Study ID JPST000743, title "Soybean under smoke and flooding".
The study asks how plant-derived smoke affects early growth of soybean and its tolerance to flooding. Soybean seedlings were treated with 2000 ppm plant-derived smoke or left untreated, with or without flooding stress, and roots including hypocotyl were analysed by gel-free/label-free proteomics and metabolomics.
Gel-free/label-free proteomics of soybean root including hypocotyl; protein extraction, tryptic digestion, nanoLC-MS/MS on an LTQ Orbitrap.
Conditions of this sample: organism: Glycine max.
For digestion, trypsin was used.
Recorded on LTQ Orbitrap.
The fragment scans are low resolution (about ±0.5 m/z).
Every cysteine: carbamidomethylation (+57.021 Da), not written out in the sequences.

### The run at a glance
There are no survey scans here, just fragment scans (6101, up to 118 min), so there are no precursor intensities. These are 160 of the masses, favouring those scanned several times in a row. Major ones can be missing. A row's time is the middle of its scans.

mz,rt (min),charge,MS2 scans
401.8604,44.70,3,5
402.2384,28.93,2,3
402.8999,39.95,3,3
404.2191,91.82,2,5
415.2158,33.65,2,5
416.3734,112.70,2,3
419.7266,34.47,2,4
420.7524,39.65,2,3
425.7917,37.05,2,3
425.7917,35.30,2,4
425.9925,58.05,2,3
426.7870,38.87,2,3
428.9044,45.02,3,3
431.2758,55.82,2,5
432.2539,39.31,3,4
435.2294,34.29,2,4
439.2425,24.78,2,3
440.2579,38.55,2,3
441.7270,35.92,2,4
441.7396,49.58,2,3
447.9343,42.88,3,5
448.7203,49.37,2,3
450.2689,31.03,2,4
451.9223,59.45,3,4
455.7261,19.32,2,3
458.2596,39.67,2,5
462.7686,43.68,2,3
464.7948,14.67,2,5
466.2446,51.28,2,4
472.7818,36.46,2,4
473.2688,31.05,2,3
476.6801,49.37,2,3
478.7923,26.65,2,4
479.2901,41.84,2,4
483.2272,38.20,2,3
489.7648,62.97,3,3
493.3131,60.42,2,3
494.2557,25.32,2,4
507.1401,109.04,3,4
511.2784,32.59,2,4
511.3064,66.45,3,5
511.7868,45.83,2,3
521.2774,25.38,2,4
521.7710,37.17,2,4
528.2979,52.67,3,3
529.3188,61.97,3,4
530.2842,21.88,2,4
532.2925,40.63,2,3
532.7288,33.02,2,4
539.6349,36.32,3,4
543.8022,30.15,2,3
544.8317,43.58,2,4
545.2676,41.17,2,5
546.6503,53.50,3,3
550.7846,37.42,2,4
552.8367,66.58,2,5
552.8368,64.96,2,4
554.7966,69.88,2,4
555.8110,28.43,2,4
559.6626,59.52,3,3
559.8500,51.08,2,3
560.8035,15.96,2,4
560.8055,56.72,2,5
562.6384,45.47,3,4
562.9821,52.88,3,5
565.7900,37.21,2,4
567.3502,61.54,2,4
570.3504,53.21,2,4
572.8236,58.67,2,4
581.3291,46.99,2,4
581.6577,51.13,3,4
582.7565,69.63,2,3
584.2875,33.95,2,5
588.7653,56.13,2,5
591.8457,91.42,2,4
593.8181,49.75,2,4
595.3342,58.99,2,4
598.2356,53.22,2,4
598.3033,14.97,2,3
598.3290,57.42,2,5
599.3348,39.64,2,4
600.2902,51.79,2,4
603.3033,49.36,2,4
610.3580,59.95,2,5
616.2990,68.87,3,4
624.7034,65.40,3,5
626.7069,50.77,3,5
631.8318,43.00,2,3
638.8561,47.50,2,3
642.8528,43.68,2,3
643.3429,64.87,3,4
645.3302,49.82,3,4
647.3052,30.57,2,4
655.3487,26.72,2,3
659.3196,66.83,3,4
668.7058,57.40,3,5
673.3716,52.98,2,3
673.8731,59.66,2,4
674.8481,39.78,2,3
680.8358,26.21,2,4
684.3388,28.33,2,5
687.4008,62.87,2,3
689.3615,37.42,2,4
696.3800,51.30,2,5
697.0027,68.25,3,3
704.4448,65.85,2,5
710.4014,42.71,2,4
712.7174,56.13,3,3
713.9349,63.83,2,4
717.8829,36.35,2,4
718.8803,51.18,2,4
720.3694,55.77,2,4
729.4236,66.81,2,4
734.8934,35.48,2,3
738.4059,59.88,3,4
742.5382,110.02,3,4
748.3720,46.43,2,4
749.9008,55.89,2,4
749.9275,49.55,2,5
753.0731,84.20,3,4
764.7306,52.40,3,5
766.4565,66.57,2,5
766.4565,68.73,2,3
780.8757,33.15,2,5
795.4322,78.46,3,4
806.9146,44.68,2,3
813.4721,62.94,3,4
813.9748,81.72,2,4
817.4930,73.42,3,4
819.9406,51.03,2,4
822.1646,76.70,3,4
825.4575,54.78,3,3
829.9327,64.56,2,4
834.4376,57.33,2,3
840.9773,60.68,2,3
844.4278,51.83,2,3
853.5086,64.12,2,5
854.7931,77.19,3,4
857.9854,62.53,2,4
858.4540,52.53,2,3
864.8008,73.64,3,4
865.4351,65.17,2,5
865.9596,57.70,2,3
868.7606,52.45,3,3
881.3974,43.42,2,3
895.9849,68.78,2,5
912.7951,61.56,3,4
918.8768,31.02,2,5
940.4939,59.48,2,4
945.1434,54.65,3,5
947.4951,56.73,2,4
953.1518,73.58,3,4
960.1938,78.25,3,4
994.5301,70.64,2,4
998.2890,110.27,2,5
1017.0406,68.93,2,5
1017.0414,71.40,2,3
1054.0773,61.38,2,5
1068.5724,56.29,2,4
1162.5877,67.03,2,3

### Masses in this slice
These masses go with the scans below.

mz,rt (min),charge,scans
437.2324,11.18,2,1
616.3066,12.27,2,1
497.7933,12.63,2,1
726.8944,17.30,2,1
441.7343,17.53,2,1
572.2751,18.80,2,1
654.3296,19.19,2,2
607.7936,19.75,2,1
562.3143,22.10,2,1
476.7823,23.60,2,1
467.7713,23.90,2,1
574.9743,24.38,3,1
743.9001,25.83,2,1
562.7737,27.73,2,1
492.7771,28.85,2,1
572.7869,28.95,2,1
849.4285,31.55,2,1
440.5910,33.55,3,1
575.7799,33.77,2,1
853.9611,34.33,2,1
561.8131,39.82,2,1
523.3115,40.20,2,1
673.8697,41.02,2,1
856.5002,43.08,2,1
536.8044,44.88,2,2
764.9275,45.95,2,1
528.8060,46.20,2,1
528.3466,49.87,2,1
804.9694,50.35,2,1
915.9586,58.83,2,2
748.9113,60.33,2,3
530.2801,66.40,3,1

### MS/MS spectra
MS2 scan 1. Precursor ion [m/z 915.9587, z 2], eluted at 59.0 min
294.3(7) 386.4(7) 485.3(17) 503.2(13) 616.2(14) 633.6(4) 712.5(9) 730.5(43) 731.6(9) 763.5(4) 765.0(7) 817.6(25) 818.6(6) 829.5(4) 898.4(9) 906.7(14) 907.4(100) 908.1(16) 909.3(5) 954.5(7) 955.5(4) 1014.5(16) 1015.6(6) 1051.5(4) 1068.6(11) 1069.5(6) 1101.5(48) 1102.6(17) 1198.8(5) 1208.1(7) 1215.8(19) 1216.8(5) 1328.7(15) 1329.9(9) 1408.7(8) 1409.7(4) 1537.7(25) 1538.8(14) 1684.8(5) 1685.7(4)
Peak identities: y(2) (294.3), b(3)-H2O (386.4), b(4)-H2O (485.3), b(4) (503.2), b(5) (616.2), y(5) (633.6), y(6)-H2O (712.5), y(6) (730.5), y(6) 13C (731.6), b(6) (763.5), y(13)++ (765.0), y(7) (817.6), y(7) 13C (818.6), y(14)++ (829.5), precursor-H2O++ (907.4), y(8) (954.5), y(8) 13C (955.5), b(8) (1014.5), b(8) 13C (1015.6), y(9)-NH3 (1051.5), y(9) (1068.6), y(9) 13C (1069.5), b(9) (1101.5), b(9) 13C (1102.6), y(10) (1215.8), y(10) 13C (1216.8), y(11) (1328.7), y(11) 13C (1329.9), b(12) (1408.7), b(13) (1537.7), b(13) 13C (1538.8), b(14) (1684.8), b(14) 13C (1685.7)
Peptide call: (ac)-METVLFNHSPPLEFK
Probability: 99%
Close rivals: none

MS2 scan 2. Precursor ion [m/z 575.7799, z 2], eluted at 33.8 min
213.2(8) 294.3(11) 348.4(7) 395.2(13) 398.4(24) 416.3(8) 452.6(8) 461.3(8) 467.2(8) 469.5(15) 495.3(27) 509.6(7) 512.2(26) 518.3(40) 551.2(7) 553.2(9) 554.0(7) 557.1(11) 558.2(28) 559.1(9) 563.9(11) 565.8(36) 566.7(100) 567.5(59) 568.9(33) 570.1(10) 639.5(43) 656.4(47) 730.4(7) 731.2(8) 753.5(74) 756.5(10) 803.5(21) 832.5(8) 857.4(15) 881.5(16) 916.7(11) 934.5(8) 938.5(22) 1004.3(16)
Peak identities: b(2) (213.2), y(2) (294.3), y(3) (395.2), b(4) (398.4), b(5)-NH3 (495.3), b(5) (512.2), y(9)++ (518.3), precursor-H2O++ (566.7), y(5) (639.5), y(6) (753.5), b(7) (756.5), b(8) (857.4), y(7) (881.5), y(8) (938.5), b(9) (1004.3)
Peptide call: DPGQNPFTFK
Probability: 99%
Close rivals: none

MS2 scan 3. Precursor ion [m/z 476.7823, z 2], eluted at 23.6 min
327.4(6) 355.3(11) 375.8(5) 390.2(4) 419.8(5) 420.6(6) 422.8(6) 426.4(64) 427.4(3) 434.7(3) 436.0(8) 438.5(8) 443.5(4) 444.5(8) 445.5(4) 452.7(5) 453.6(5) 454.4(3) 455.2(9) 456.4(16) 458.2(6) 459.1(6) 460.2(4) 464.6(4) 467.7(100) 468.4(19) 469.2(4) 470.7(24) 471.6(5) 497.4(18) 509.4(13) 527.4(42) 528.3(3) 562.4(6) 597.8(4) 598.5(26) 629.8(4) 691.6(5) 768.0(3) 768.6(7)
Peak identities: a(3) (327.4), y(3) or b(3) (355.3), a(4) (456.4), precursor-H2O++ (467.7), b(5) or y(5) (598.5)
Peptide call: KLIENHAK
Probability: 45%
Close rivals: QLLASHGVK (15%)
More than one sequence is compatible with the scan.

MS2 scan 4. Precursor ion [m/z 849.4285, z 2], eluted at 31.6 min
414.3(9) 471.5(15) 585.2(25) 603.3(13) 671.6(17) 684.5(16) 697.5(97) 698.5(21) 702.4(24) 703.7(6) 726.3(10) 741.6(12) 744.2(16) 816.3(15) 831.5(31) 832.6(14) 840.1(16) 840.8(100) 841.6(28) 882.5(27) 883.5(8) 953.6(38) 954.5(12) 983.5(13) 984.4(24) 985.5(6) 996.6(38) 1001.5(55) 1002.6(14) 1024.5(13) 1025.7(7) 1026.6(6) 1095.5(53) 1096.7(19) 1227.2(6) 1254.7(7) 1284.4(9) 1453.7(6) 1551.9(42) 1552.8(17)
Peak identities: y(4) (414.3), y(5) (471.5), b(5)-H2O (585.2), b(5) (603.3), b(6)-H2O (684.5), y(7) (697.5), y(7) 13C (698.5), b(6) (702.4), y(14)++ (741.6), b(7) (816.3), precursor-H2O++ (840.8), y(9) (882.5), y(9) 13C (883.5), b(9)-H2O (983.5), b(9)-NH3 (984.4), b(9)-NH3 13C (985.5), y(10) (996.6), b(9) (1001.5), b(9) 13C (1002.6), y(11) (1095.5), y(11) 13C (1096.7), b(12) (1284.4), b(15) (1551.9), b(15) 13C (1552.8)
Peptide call: SEWTVVNGQPEGPAVK
Probability: 99%
Close rivals: none

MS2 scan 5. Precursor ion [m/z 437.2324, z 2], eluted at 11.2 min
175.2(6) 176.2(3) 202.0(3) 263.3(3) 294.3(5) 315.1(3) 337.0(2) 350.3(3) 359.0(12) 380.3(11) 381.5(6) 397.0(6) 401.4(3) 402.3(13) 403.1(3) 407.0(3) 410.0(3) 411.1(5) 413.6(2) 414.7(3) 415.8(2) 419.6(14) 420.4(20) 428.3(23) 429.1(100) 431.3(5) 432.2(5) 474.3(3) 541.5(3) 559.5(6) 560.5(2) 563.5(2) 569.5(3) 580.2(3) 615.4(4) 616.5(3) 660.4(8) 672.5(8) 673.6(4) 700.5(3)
Peak identities: y(2) (294.3), y(6)++ (380.3), precursor-H2O++ (428.3), y(3) (431.3), y(4) (559.5), y(4) 13C (560.5), y(5) (672.5), y(5) 13C (673.6)
Peptide call: NSLQHFK
Probability: 95%
Close rivals: none

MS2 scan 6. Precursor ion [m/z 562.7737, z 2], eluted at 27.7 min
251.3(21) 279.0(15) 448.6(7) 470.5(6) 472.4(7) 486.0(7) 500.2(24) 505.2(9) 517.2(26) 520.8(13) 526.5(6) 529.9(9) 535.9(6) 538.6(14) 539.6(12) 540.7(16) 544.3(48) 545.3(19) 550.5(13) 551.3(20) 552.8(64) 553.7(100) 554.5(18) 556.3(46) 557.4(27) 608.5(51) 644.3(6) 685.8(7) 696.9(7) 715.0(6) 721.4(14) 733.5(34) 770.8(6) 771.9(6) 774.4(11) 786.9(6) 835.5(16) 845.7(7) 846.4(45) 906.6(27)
Peak identities: b(5)-NH3 (500.2), b(5) (517.2), y(5) (551.3), precursor-H2O++ (553.7), b(6)-H2O (556.3), y(6) (608.5), b(7)-NH3 (644.3), y(7) (721.4), y(8) (835.5), y(9) (906.6)
Peptide call: AFANIGSDMAK
Probability: 99%
Close rivals: none

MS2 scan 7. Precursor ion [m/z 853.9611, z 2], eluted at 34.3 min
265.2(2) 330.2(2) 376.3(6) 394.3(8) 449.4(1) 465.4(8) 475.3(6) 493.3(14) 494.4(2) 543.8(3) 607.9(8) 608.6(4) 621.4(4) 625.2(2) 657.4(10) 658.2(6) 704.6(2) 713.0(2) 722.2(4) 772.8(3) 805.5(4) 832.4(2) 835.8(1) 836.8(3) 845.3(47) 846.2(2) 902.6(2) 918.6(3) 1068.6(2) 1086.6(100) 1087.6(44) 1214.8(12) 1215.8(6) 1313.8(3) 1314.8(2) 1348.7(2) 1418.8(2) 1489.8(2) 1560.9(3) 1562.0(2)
Peak identities: b(2) (265.2), b(3)-H2O (376.3), b(3) (394.3), a(4) (465.4), b(4)-H2O (475.3), b(4) (493.3), b(4) 13C (494.4), y(11)++ (543.8), y(12)++ (607.9), b(5) (621.4), y(13)++ (657.4), y(7) (704.6), y(14)-H2O++ (713.0), y(14)++ (722.2), y(15)++ (772.8), y(8) (805.5), precursor-H2O++ (845.3), b(8) (902.6), y(9) (918.6), y(11)-H2O (1068.6), y(11) (1086.6), y(11) 13C (1087.6), y(12) (1214.8), y(12) 13C (1215.8), y(13) (1313.8), y(13) 13C (1314.8), b(13) (1418.8), b(14) (1489.8), b(15) (1560.9), b(15) 13C (1562.0)
Peptide call: YTEVKPALTNMVAAAK
Probability: 99%
Close rivals: none

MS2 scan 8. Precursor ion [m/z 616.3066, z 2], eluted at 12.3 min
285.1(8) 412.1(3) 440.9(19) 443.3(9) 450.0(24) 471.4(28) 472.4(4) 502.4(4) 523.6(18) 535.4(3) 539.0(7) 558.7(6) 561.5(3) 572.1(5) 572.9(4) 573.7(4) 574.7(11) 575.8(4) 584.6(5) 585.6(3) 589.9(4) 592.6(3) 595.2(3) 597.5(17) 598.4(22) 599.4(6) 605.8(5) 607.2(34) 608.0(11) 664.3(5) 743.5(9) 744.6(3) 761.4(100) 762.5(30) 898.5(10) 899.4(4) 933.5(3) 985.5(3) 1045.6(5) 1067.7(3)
Peak identities: y(9)-H2O++ (440.9), a(4) (443.3), y(9)++ (450.0), b(4) (471.4), b(4) 13C (472.4), y(5)-H2O (502.4), y(10)++ (523.6), y(7) (664.3), y(8)-H2O (743.5), y(8)-H2O 13C (744.6), y(8) (761.4), y(8) 13C (762.5), y(9) (898.5), y(9) 13C (899.4), y(10) (1045.6)
Peptide call: SVFHPGSNSATK
Probability: 98%
Close rivals: none

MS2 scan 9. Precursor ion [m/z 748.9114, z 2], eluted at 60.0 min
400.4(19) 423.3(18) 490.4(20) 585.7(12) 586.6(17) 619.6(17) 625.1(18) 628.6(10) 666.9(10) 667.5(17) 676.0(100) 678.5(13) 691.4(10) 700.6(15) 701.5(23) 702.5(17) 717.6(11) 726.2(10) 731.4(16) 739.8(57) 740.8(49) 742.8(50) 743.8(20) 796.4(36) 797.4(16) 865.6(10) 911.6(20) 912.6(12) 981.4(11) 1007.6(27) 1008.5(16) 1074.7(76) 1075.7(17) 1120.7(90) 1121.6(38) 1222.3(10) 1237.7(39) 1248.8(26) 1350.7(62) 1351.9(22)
Peak identities: y(3) (423.3), b(4) (490.4), b(10)++ (619.6), y(10)++ (625.1), b(11)++ (676.0), b(6) (701.5), precursor-H2O++ (739.8), y(6) (796.4), y(6) 13C (797.4), b(8) (911.6), b(8) 13C (912.6), y(8) (1007.6), y(8) 13C (1008.5), b(9) (1074.7), b(9) 13C (1075.7), y(9) (1120.7), y(9) 13C (1121.6), b(10) (1237.7), y(10) (1248.8), b(11) (1350.7)
Peptide call: TFKLPNPLYYIQ
Probability: 99%
Close rivals: none

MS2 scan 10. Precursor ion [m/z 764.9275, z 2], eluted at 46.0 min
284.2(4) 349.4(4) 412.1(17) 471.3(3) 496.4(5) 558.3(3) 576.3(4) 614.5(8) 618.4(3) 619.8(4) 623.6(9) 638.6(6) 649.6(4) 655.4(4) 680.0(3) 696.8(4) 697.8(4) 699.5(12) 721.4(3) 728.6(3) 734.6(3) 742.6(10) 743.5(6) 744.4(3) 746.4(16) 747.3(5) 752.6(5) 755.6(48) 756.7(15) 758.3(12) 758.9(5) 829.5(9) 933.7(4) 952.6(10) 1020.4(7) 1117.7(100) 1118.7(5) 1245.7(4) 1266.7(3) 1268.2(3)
Peak identities: b(3) (284.2), y(3) (349.4), b(4) (412.1), y(4) (496.4), y(12)++ (623.6), y(6) (638.6), y(13)++ (680.0), y(14)-H2O++ (699.5), precursor-H2O++ (755.6), y(9) (933.7), y(10) (1020.4), y(11) (1117.7), y(11) 13C (1118.7), y(12) (1245.7)
Peptide call: LGIQPSPVVAAFSSR
Probability: 99%
Close rivals: none

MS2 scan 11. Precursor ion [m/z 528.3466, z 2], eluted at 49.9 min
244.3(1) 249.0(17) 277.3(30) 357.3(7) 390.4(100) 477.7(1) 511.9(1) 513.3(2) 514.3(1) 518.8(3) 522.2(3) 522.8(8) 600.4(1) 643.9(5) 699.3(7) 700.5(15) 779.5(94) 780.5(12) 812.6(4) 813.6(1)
Peak identities: y(2) (244.3), a(2) (249.0), b(2) (277.3), y(3) (357.3), y(7)++ (390.4), b(6) (699.3), y(7) (779.5), y(7) 13C (780.5), b(7) (812.6), b(7) 13C (813.6)
Peptide call: LYPVILLPK
Probability: 90%
Close rivals: none

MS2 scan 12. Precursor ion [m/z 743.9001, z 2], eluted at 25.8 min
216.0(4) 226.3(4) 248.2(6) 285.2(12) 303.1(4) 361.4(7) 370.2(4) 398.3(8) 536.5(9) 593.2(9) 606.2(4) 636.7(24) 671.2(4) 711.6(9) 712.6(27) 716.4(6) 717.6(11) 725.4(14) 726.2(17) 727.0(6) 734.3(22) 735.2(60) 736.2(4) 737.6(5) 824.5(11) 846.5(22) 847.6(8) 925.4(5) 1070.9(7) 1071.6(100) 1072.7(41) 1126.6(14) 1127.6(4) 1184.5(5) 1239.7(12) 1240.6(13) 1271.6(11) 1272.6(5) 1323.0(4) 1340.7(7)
Peak identities: b(2) (216.0), y(2) (248.2), b(3)-H2O (285.2), b(3) (303.1), y(3) (361.4), b(4)-H2O (398.3), y(9)++ (536.5), y(10)++ (593.2), y(11)++ (636.7), precursor-H2O++ (735.2), y(7) (846.5), y(7) 13C (847.6), y(9) (1071.6), y(9) 13C (1072.7), b(10) (1126.6), b(10) 13C (1127.6), b(11) (1239.7), y(11) (1271.6), y(11) 13C (1272.6), b(12) (1340.7)
Peptide call: SQSLPKPQMEITK
Probability: 99%
Close rivals: none

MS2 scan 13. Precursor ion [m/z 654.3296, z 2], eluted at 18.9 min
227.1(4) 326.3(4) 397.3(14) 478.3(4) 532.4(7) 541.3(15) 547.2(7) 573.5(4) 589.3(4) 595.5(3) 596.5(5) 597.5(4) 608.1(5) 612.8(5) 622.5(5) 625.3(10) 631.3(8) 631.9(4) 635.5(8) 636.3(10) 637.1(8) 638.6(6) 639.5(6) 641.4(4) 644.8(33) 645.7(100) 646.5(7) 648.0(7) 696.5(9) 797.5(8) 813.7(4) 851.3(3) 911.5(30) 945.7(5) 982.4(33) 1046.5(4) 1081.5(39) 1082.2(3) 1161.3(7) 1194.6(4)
Peak identities: b(3) (326.3), b(4) (397.3), y(4) (478.3), y(10)++ (541.3), b(6)-NH3 (595.5), y(5) (625.3), precursor-H2O++ (645.7), y(6) (696.5), y(7) (797.5), b(8)-NH3 (813.7), y(8) (911.5), b(9) (945.7), y(9) (982.4), b(10) (1046.5), y(10) (1081.5), y(11) (1194.6)
Peptide call: ILVANTAM(ox)DTDK
Probability: 99%
Close rivals: none

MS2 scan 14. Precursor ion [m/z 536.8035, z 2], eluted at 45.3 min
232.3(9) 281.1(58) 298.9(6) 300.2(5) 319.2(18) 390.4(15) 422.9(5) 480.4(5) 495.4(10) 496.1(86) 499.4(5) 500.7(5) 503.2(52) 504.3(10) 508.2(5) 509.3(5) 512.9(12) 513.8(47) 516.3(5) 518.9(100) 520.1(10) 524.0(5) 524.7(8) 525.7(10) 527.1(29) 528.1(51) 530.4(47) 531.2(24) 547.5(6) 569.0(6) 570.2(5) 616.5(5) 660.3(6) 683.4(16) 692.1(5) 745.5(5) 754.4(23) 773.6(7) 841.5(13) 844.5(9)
Peak identities: y(2) (232.3), a(3) (300.2), y(3) (319.2), y(4) (390.4), y(8)++ (422.9), y(5) (503.2), y(5) 13C (504.3), precursor-H2O++ (528.1), y(6) (616.5), b(6) (683.4), y(7) (745.5), b(7) (754.4), b(8) (841.5), y(8) (844.5)
Peptide call: DIVELIASGR
Probability: 98%
Close rivals: none

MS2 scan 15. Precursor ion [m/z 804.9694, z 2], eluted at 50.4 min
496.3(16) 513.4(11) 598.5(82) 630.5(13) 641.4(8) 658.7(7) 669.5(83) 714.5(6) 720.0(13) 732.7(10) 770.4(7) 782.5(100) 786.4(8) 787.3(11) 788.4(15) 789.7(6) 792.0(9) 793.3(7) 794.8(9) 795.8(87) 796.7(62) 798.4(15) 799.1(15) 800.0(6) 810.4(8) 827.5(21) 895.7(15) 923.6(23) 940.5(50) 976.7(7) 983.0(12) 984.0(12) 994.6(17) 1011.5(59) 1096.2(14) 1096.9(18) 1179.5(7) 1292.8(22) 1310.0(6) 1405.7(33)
Peak identities: b(5)-NH3 (496.3), b(5) (513.4), y(6) (598.5), y(7) (669.5), b(7) (714.5), y(14)++ (720.0), y(8) (782.5), precursor-H2O++ (795.8), b(8)-NH3 (810.4), b(8) (827.5), y(9) (895.7), b(9)-NH3 (923.6), b(9) (940.5), b(10)-NH3 (994.6), b(10) (1011.5), y(11) (1096.9), b(12) (1179.5), b(13) (1292.8), y(13) (1310.0), b(14) (1405.7)
Peptide call: AVENVNSIIAPALLGK
Probability: 99%
Close rivals: none

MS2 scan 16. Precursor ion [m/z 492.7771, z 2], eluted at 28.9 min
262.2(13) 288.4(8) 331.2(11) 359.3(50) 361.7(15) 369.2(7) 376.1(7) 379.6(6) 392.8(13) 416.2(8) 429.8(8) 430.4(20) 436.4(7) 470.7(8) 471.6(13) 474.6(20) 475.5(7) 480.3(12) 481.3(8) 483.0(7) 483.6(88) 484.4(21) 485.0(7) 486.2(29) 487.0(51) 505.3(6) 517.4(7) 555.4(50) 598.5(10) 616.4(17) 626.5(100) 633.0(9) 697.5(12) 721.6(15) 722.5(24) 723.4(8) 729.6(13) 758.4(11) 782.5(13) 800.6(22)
Peak identities: y(2) (288.4), a(4) (331.2), b(4) (359.3), b(5) (430.4), precursor-H2O++ (483.6), y(5) (555.4), y(6) (626.5), b(8) (697.5), y(8) (782.5)
Peptide call: DSGVAPGILR
Probability: 90%
Close rivals: none

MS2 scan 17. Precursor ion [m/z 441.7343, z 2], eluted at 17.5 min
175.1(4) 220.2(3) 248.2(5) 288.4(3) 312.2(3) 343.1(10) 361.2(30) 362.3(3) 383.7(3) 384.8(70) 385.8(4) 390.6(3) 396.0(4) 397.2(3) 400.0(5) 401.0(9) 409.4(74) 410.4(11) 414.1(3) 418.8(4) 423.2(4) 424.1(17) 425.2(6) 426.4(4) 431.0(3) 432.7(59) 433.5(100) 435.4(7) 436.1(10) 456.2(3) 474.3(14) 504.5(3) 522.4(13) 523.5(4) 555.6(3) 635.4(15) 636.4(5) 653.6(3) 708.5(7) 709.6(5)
Peak identities: y(1) (175.1), a(2) (220.2), b(2) (248.2), y(2) (312.2), b(3)-H2O (343.1), b(3) (361.2), b(3) 13C (362.3), y(3) (409.4), y(3) 13C (410.4), precursor-H2O++ (432.7), b(4)-H2O (456.2), b(4) (474.3), y(4) (522.4), y(4) 13C (523.5), y(5) (635.4), y(5) 13C (636.4), b(6) (708.5)
Peptide call: CSLLPHR
Probability: 99%
Close rivals: none

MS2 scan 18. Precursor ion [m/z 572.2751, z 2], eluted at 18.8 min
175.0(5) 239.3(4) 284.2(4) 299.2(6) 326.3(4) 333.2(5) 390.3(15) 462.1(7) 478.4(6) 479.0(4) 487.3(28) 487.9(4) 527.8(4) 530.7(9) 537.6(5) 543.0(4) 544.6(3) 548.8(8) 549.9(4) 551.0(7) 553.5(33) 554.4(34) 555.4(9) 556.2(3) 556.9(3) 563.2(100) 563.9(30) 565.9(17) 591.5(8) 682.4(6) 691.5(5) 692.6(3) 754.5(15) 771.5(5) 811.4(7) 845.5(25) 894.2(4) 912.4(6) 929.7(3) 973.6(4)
Peak identities: y(1) (175.0), b(3) (299.2), y(3) (333.2), y(4) (390.3), y(8)++ (487.3), y(5) (553.5), precursor-H2O++ (563.2), b(5) (591.5), y(6) (682.4), b(6) (754.5), b(7) (811.4), y(7) (845.5), b(8) (912.4), y(8) (973.6)
Peptide call: GIQYEYGTGR
Probability: 99%
Close rivals: none

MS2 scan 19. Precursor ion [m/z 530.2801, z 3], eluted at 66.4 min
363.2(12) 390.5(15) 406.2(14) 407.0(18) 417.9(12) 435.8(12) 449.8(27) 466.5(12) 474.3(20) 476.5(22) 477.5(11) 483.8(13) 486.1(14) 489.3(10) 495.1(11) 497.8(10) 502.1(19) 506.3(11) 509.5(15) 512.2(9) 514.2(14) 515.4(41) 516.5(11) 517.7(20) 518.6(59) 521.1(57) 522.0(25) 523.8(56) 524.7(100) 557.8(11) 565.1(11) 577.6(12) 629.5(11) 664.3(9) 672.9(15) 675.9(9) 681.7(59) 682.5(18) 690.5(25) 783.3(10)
Peak identities: b(8)++ (406.2), y(8)++ (417.9), b(9)++ (449.8), y(10)++ (518.6), y(13)++ (681.7), y(6) (690.5)
Peptide call: LLDPITTGSGNEDKK at M+1
Probability: 45%
Close rivals: none

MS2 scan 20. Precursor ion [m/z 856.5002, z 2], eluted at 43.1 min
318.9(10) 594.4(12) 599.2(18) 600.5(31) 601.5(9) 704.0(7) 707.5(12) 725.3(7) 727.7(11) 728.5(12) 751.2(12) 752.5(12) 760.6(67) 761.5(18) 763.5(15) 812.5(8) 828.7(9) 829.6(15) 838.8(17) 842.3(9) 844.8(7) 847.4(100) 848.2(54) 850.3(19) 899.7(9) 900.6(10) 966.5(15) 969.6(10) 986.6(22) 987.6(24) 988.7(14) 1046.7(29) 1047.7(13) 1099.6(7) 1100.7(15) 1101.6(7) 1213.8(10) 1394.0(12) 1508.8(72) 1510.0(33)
Peak identities: b(6)-H2O (594.4), y(6) (600.5), y(6) 13C (601.5), b(7)-H2O (707.5), b(7) (725.3), y(7) (728.5), y(15)++ (763.5), b(8) (812.5), y(8) (829.6), precursor-H2O++ (847.4), y(9) (900.6), b(10)-H2O (966.5), y(10)-H2O (969.6), y(10) (987.6), y(10) 13C (988.7), y(11) (1100.7), y(11) 13C (1101.6), y(12) (1213.8), b(14) (1394.0), b(15) (1508.8)
Peptide call: SVALQLISATKPLAN(deam)GK
Probability: 98%
Close rivals: none

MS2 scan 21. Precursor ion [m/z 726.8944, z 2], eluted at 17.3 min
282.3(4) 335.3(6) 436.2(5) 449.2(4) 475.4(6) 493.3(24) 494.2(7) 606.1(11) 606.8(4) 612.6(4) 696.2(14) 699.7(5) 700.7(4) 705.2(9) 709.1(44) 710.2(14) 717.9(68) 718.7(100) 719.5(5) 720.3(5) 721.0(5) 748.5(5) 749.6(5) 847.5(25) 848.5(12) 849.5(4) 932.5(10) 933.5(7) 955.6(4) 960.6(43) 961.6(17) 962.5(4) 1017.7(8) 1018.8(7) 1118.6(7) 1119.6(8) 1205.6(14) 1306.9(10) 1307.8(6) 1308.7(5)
Peak identities: y(3) (335.3), y(4) (436.2), y(5)-H2O (475.4), y(5) (493.3), y(5) 13C (494.2), y(7) (705.2), precursor-H2O++ (717.9), precursor-NH3++ (718.7), b(6) (748.5), b(7) (847.5), b(7) 13C (848.5), a(8) (932.5), y(9) (955.6), b(8) (960.6), b(8) 13C (961.6), b(9) (1017.7), b(10) (1118.6), b(11) (1205.6), b(12) (1306.9), b(12) 13C (1307.8)
Peptide call: RVNQSYVIGTSTK
Probability: 99%
Close rivals: none

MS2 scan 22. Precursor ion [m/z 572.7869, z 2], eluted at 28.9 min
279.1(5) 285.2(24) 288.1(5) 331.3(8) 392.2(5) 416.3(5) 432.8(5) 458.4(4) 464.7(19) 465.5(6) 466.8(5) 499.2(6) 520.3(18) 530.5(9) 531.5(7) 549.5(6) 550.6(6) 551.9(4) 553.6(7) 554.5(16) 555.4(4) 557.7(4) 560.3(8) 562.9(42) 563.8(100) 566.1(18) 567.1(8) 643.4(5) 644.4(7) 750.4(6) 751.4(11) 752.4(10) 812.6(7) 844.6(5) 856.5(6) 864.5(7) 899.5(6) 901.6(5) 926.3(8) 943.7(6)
Peak identities: precursor-H2O++ (563.8), y(7) (750.4), b(9) (926.3)
Peptide call: PVVVADCGQLS
Probability: 50%
Close rivals: none

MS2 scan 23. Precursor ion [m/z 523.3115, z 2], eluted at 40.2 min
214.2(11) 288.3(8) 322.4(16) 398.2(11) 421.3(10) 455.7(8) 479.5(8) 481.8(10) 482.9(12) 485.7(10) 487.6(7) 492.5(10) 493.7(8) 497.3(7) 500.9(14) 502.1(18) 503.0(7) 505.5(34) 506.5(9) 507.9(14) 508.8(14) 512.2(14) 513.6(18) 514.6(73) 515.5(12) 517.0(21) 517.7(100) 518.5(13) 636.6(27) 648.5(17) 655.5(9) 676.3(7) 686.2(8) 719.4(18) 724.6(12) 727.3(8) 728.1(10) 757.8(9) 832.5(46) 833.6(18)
Peak identities: b(2) (214.2), y(2) (322.4), b(4) (398.2), y(3) (421.3), b(5)-H2O (479.5), b(5) (497.3), precursor-H2O++ (514.6), y(5) (648.5), y(6) (719.4), y(7) (832.5), y(7) 13C (833.6)
Peptide call: NVLAVQVFR
Probability: 99%
Close rivals: none

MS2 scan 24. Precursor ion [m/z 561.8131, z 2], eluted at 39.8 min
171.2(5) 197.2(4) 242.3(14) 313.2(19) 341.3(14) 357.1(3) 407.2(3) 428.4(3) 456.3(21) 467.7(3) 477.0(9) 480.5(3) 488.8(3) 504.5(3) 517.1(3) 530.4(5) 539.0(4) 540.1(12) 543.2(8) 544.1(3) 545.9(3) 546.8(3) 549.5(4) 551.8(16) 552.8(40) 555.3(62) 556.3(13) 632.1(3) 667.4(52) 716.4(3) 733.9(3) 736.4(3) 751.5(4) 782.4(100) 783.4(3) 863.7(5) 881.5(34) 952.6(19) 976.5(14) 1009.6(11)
Peak identities: b(2) (171.2), b(3) or y(2)-H2O (242.3), a(4) (313.2), b(4) (341.3), y(3) (407.2), a(5) (428.4), b(5) (456.3), y(8)++ (477.0), precursor-H2O++ (552.8), y(5) (667.4), b(7) (716.4), y(6) (782.4), y(6) 13C (783.4), y(7) (881.5), y(8) (952.6), b(9) (976.5), y(9) (1009.6)
Peptide call: LGAVDPYFIK
Probability: 99%
Close rivals: none

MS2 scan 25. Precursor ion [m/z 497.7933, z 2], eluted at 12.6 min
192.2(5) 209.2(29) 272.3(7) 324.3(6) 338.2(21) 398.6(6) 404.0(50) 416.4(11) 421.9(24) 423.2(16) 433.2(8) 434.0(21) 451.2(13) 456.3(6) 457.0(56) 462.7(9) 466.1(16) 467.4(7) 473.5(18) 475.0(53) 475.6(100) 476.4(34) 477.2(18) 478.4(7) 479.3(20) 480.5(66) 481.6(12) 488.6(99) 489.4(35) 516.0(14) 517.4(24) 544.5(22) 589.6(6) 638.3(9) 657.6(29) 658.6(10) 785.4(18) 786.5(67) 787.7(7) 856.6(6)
Peak identities: b(2)-NH3 (192.2), b(2) (209.2), b(3) (338.2), y(3) (416.4), b(4)-H2O (433.2), b(4) (451.2), y(4)-NH3 (456.3), y(8)++ (462.7), y(4) (473.5), precursor-H2O++ (488.6), y(5) (544.5), y(6) (657.6), y(6) 13C (658.6), y(7) (786.5), y(7) 13C (787.7)
Peptide call: AHEIAGLRK
Probability: 99%
Close rivals: none

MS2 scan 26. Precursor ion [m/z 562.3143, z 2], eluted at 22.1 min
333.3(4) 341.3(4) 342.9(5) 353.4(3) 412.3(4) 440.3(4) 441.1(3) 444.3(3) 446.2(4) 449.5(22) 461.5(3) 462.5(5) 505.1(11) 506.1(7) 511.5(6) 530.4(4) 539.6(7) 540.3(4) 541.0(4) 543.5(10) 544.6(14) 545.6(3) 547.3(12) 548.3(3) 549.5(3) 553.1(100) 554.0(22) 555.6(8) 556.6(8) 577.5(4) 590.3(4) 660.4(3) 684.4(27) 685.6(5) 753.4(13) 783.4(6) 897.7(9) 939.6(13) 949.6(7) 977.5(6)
Peak identities: b(3) (341.3), a(4) (412.3), b(4) (440.3), y(8)++ (449.5), y(5)-NH3 (530.4), y(5) (547.3), y(5) 13C (548.3), precursor-H2O++ (553.1), b(5) (577.5), y(6) (684.4), y(6) 13C (685.6), y(7) (783.4), y(8) (897.7), b(9) (949.6)
Peptide call: LLNVHSVADR
Probability: 99%
Close rivals: none

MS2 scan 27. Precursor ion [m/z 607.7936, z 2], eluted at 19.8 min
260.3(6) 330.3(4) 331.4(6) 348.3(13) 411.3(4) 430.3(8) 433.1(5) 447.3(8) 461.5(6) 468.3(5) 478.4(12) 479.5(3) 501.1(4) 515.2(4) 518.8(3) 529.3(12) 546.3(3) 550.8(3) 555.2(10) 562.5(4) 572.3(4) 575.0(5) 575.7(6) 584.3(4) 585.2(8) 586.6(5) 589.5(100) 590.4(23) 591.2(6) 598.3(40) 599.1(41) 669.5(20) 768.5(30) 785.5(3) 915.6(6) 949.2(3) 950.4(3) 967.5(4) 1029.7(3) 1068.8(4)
Peak identities: y(3) (411.3), b(5)-NH3 (430.3), b(5) (447.3), y(4) (468.3), b(6)-NH3 (529.3), b(6) (546.3), y(10)++ (550.8), y(5) (555.2), precursor-H2O++ (599.1), y(6) (669.5), y(7) (768.5), y(8) (915.6), b(10)-NH3 (950.4), b(10) (967.5), y(9) (1029.7)
Peptide call: GGANFVNSGYTK
Probability: 99%
Close rivals: none

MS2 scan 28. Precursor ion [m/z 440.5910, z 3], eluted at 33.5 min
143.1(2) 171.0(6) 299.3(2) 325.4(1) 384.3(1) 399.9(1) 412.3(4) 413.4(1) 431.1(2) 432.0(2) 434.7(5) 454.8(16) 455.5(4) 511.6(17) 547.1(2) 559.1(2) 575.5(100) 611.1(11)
Peak identities: a(2) (143.1), b(2) (171.0), b(4) (299.3), b(5) (412.3), b(5) 13C (413.4), precursor-H2O+++ (434.7), y(8)++ (454.8), y(9)++ (511.6), y(5) or y(11)++ (575.5), y(12)++ (611.1)
Peptide call: VAGAIPVHPGFVR
Probability: 99%
Close rivals: none

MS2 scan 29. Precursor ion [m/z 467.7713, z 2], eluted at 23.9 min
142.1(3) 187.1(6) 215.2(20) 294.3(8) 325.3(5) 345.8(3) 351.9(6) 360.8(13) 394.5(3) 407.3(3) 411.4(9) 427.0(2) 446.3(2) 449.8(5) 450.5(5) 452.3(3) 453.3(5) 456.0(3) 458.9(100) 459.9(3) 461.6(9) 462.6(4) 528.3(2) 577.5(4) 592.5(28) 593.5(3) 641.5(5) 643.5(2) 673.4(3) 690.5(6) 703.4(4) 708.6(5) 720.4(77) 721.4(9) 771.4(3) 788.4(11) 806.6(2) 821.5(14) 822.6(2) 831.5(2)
Peak identities: b(2) (215.2), y(2) (294.3), b(3)-H2O (325.3), y(6)++ (360.8), y(3) (407.3), y(7)++ (411.4), precursor-H2O++ (458.9), b(5) (528.3), y(5) (592.5), y(5) 13C (593.5), b(6) (641.5), y(6)-NH3 (703.4), y(6) (720.4), y(6) 13C (721.4), b(7)-NH3 (771.4), b(7) (788.4), y(7) (821.5), y(7) 13C (822.6)
Peptide call: ITQGQLFK
Probability: 99%
Close rivals: none

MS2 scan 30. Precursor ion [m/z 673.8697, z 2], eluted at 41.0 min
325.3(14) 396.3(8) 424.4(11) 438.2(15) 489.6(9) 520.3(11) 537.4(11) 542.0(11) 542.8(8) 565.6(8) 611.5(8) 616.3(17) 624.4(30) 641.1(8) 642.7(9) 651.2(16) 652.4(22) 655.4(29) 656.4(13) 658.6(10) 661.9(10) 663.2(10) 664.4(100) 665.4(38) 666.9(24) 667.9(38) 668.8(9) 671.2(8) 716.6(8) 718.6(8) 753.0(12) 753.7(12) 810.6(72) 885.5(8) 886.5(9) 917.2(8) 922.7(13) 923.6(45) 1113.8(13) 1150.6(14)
Peak identities: a(4) (396.3), b(4) (424.4), b(5)-NH3 (520.3), b(5) (537.4), y(12)++ (624.4), precursor-H2O++ (664.4), y(7) (753.7), y(8) (810.6), b(9) (885.5), y(9) (923.6), b(11) (1113.8), y(11) (1150.6)
Peptide call: VPNLIGGSFLDSK
Probability: 99%
Close rivals: none

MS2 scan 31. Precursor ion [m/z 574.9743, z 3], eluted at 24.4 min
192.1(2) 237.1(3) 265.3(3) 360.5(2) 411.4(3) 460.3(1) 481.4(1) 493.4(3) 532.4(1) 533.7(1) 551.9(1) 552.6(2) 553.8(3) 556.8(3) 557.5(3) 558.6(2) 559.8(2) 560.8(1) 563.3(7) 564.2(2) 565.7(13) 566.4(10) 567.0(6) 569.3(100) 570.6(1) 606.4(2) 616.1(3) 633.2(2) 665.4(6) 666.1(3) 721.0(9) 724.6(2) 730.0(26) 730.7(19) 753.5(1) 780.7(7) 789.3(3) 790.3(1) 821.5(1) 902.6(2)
Relative to scan 7, the neutral mass is about 15.99 Da heavier. The peaks in common include that scan's b(2), b(4) and b(8). Moved by the same mass, divided by the ion's charge: scan 7's y(8) to 821.5, y(12)++ to 616.1, y(13)++ to 665.4, y(14)++ to 730.0.
Peak identities: a(2) (237.1), b(2) (265.3), b(4) (493.4), precursor-H2O+++ (569.3), y(12)++ (616.1), b(11)++ (633.2), y(13)++ (665.4), y(14)-H2O++ (721.0), y(14)++ (730.0), y(8) (821.5), b(8) (902.6)
Peptide call: YTEVKPALTNM(ox)VAAAK
Probability: 99%
Close rivals: none

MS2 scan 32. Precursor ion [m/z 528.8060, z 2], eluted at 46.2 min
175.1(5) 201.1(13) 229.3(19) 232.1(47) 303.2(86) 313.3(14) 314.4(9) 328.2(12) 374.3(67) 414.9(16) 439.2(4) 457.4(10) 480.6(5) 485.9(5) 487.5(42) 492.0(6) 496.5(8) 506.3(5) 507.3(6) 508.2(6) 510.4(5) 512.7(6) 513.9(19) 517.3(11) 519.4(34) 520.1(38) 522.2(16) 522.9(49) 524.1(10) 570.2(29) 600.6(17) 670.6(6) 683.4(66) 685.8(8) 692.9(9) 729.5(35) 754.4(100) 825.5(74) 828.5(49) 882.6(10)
Peak identities: y(1) (175.1), a(2) (201.1), b(2) (229.3), y(2) (232.1), y(3) (303.2), b(3) (328.2), y(4) (374.3), y(8)++ (414.9), b(4)-H2O (439.2), b(4) (457.4), y(5) (487.5), precursor-H2O++ (520.1), b(5) (570.2), y(6) (600.6), b(6) (683.4), y(7) (729.5), b(7) (754.4), b(8) (825.5), y(8) (828.5), b(9) (882.6)
Peptide call: DIVELIAAGR
Probability: 99%
Close rivals: none

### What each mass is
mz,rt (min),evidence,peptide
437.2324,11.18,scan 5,NSLQHFK
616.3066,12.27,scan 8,SVFHPGSNSATK
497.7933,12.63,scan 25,AHEIAGLRK
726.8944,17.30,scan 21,RVNQSYVIGTSTK
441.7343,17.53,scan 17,CSLLPHR
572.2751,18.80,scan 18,GIQYEYGTGR
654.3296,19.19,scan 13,ILVANTAM(ox)DTDK
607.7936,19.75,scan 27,GGANFVNSGYTK
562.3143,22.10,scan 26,LLNVHSVADR
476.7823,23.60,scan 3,KLIENHAK (only a guess)
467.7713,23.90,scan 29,ITQGQLFK
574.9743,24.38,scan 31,YTEVKPALTNM(ox)VAAAK
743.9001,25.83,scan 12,SQSLPKPQMEITK
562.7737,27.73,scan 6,AFANIGSDMAK
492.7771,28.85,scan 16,DSGVAPGILR
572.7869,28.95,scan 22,PVVVADCGQLS (only a guess)
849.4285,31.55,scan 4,SEWTVVNGQPEGPAVK
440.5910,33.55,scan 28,VAGAIPVHPGFVR
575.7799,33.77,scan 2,DPGQNPFTFK
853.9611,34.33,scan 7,YTEVKPALTNMVAAAK
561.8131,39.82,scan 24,LGAVDPYFIK
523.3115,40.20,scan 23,NVLAVQVFR
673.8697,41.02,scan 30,VPNLIGGSFLDSK
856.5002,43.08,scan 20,SVALQLISATKPLAN(deam)GK
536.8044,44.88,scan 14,DIVELIASGR
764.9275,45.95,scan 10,LGIQPSPVVAAFSSR
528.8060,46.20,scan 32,DIVELIAAGR
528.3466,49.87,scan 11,LYPVILLPK
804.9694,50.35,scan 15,AVENVNSIIAPALLGK
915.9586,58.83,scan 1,(ac)-METVLFNHSPPLEFK
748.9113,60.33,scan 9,TFKLPNPLYYIQ
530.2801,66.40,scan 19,LLDPITTGSGNEDKK at M+1 (only a guess)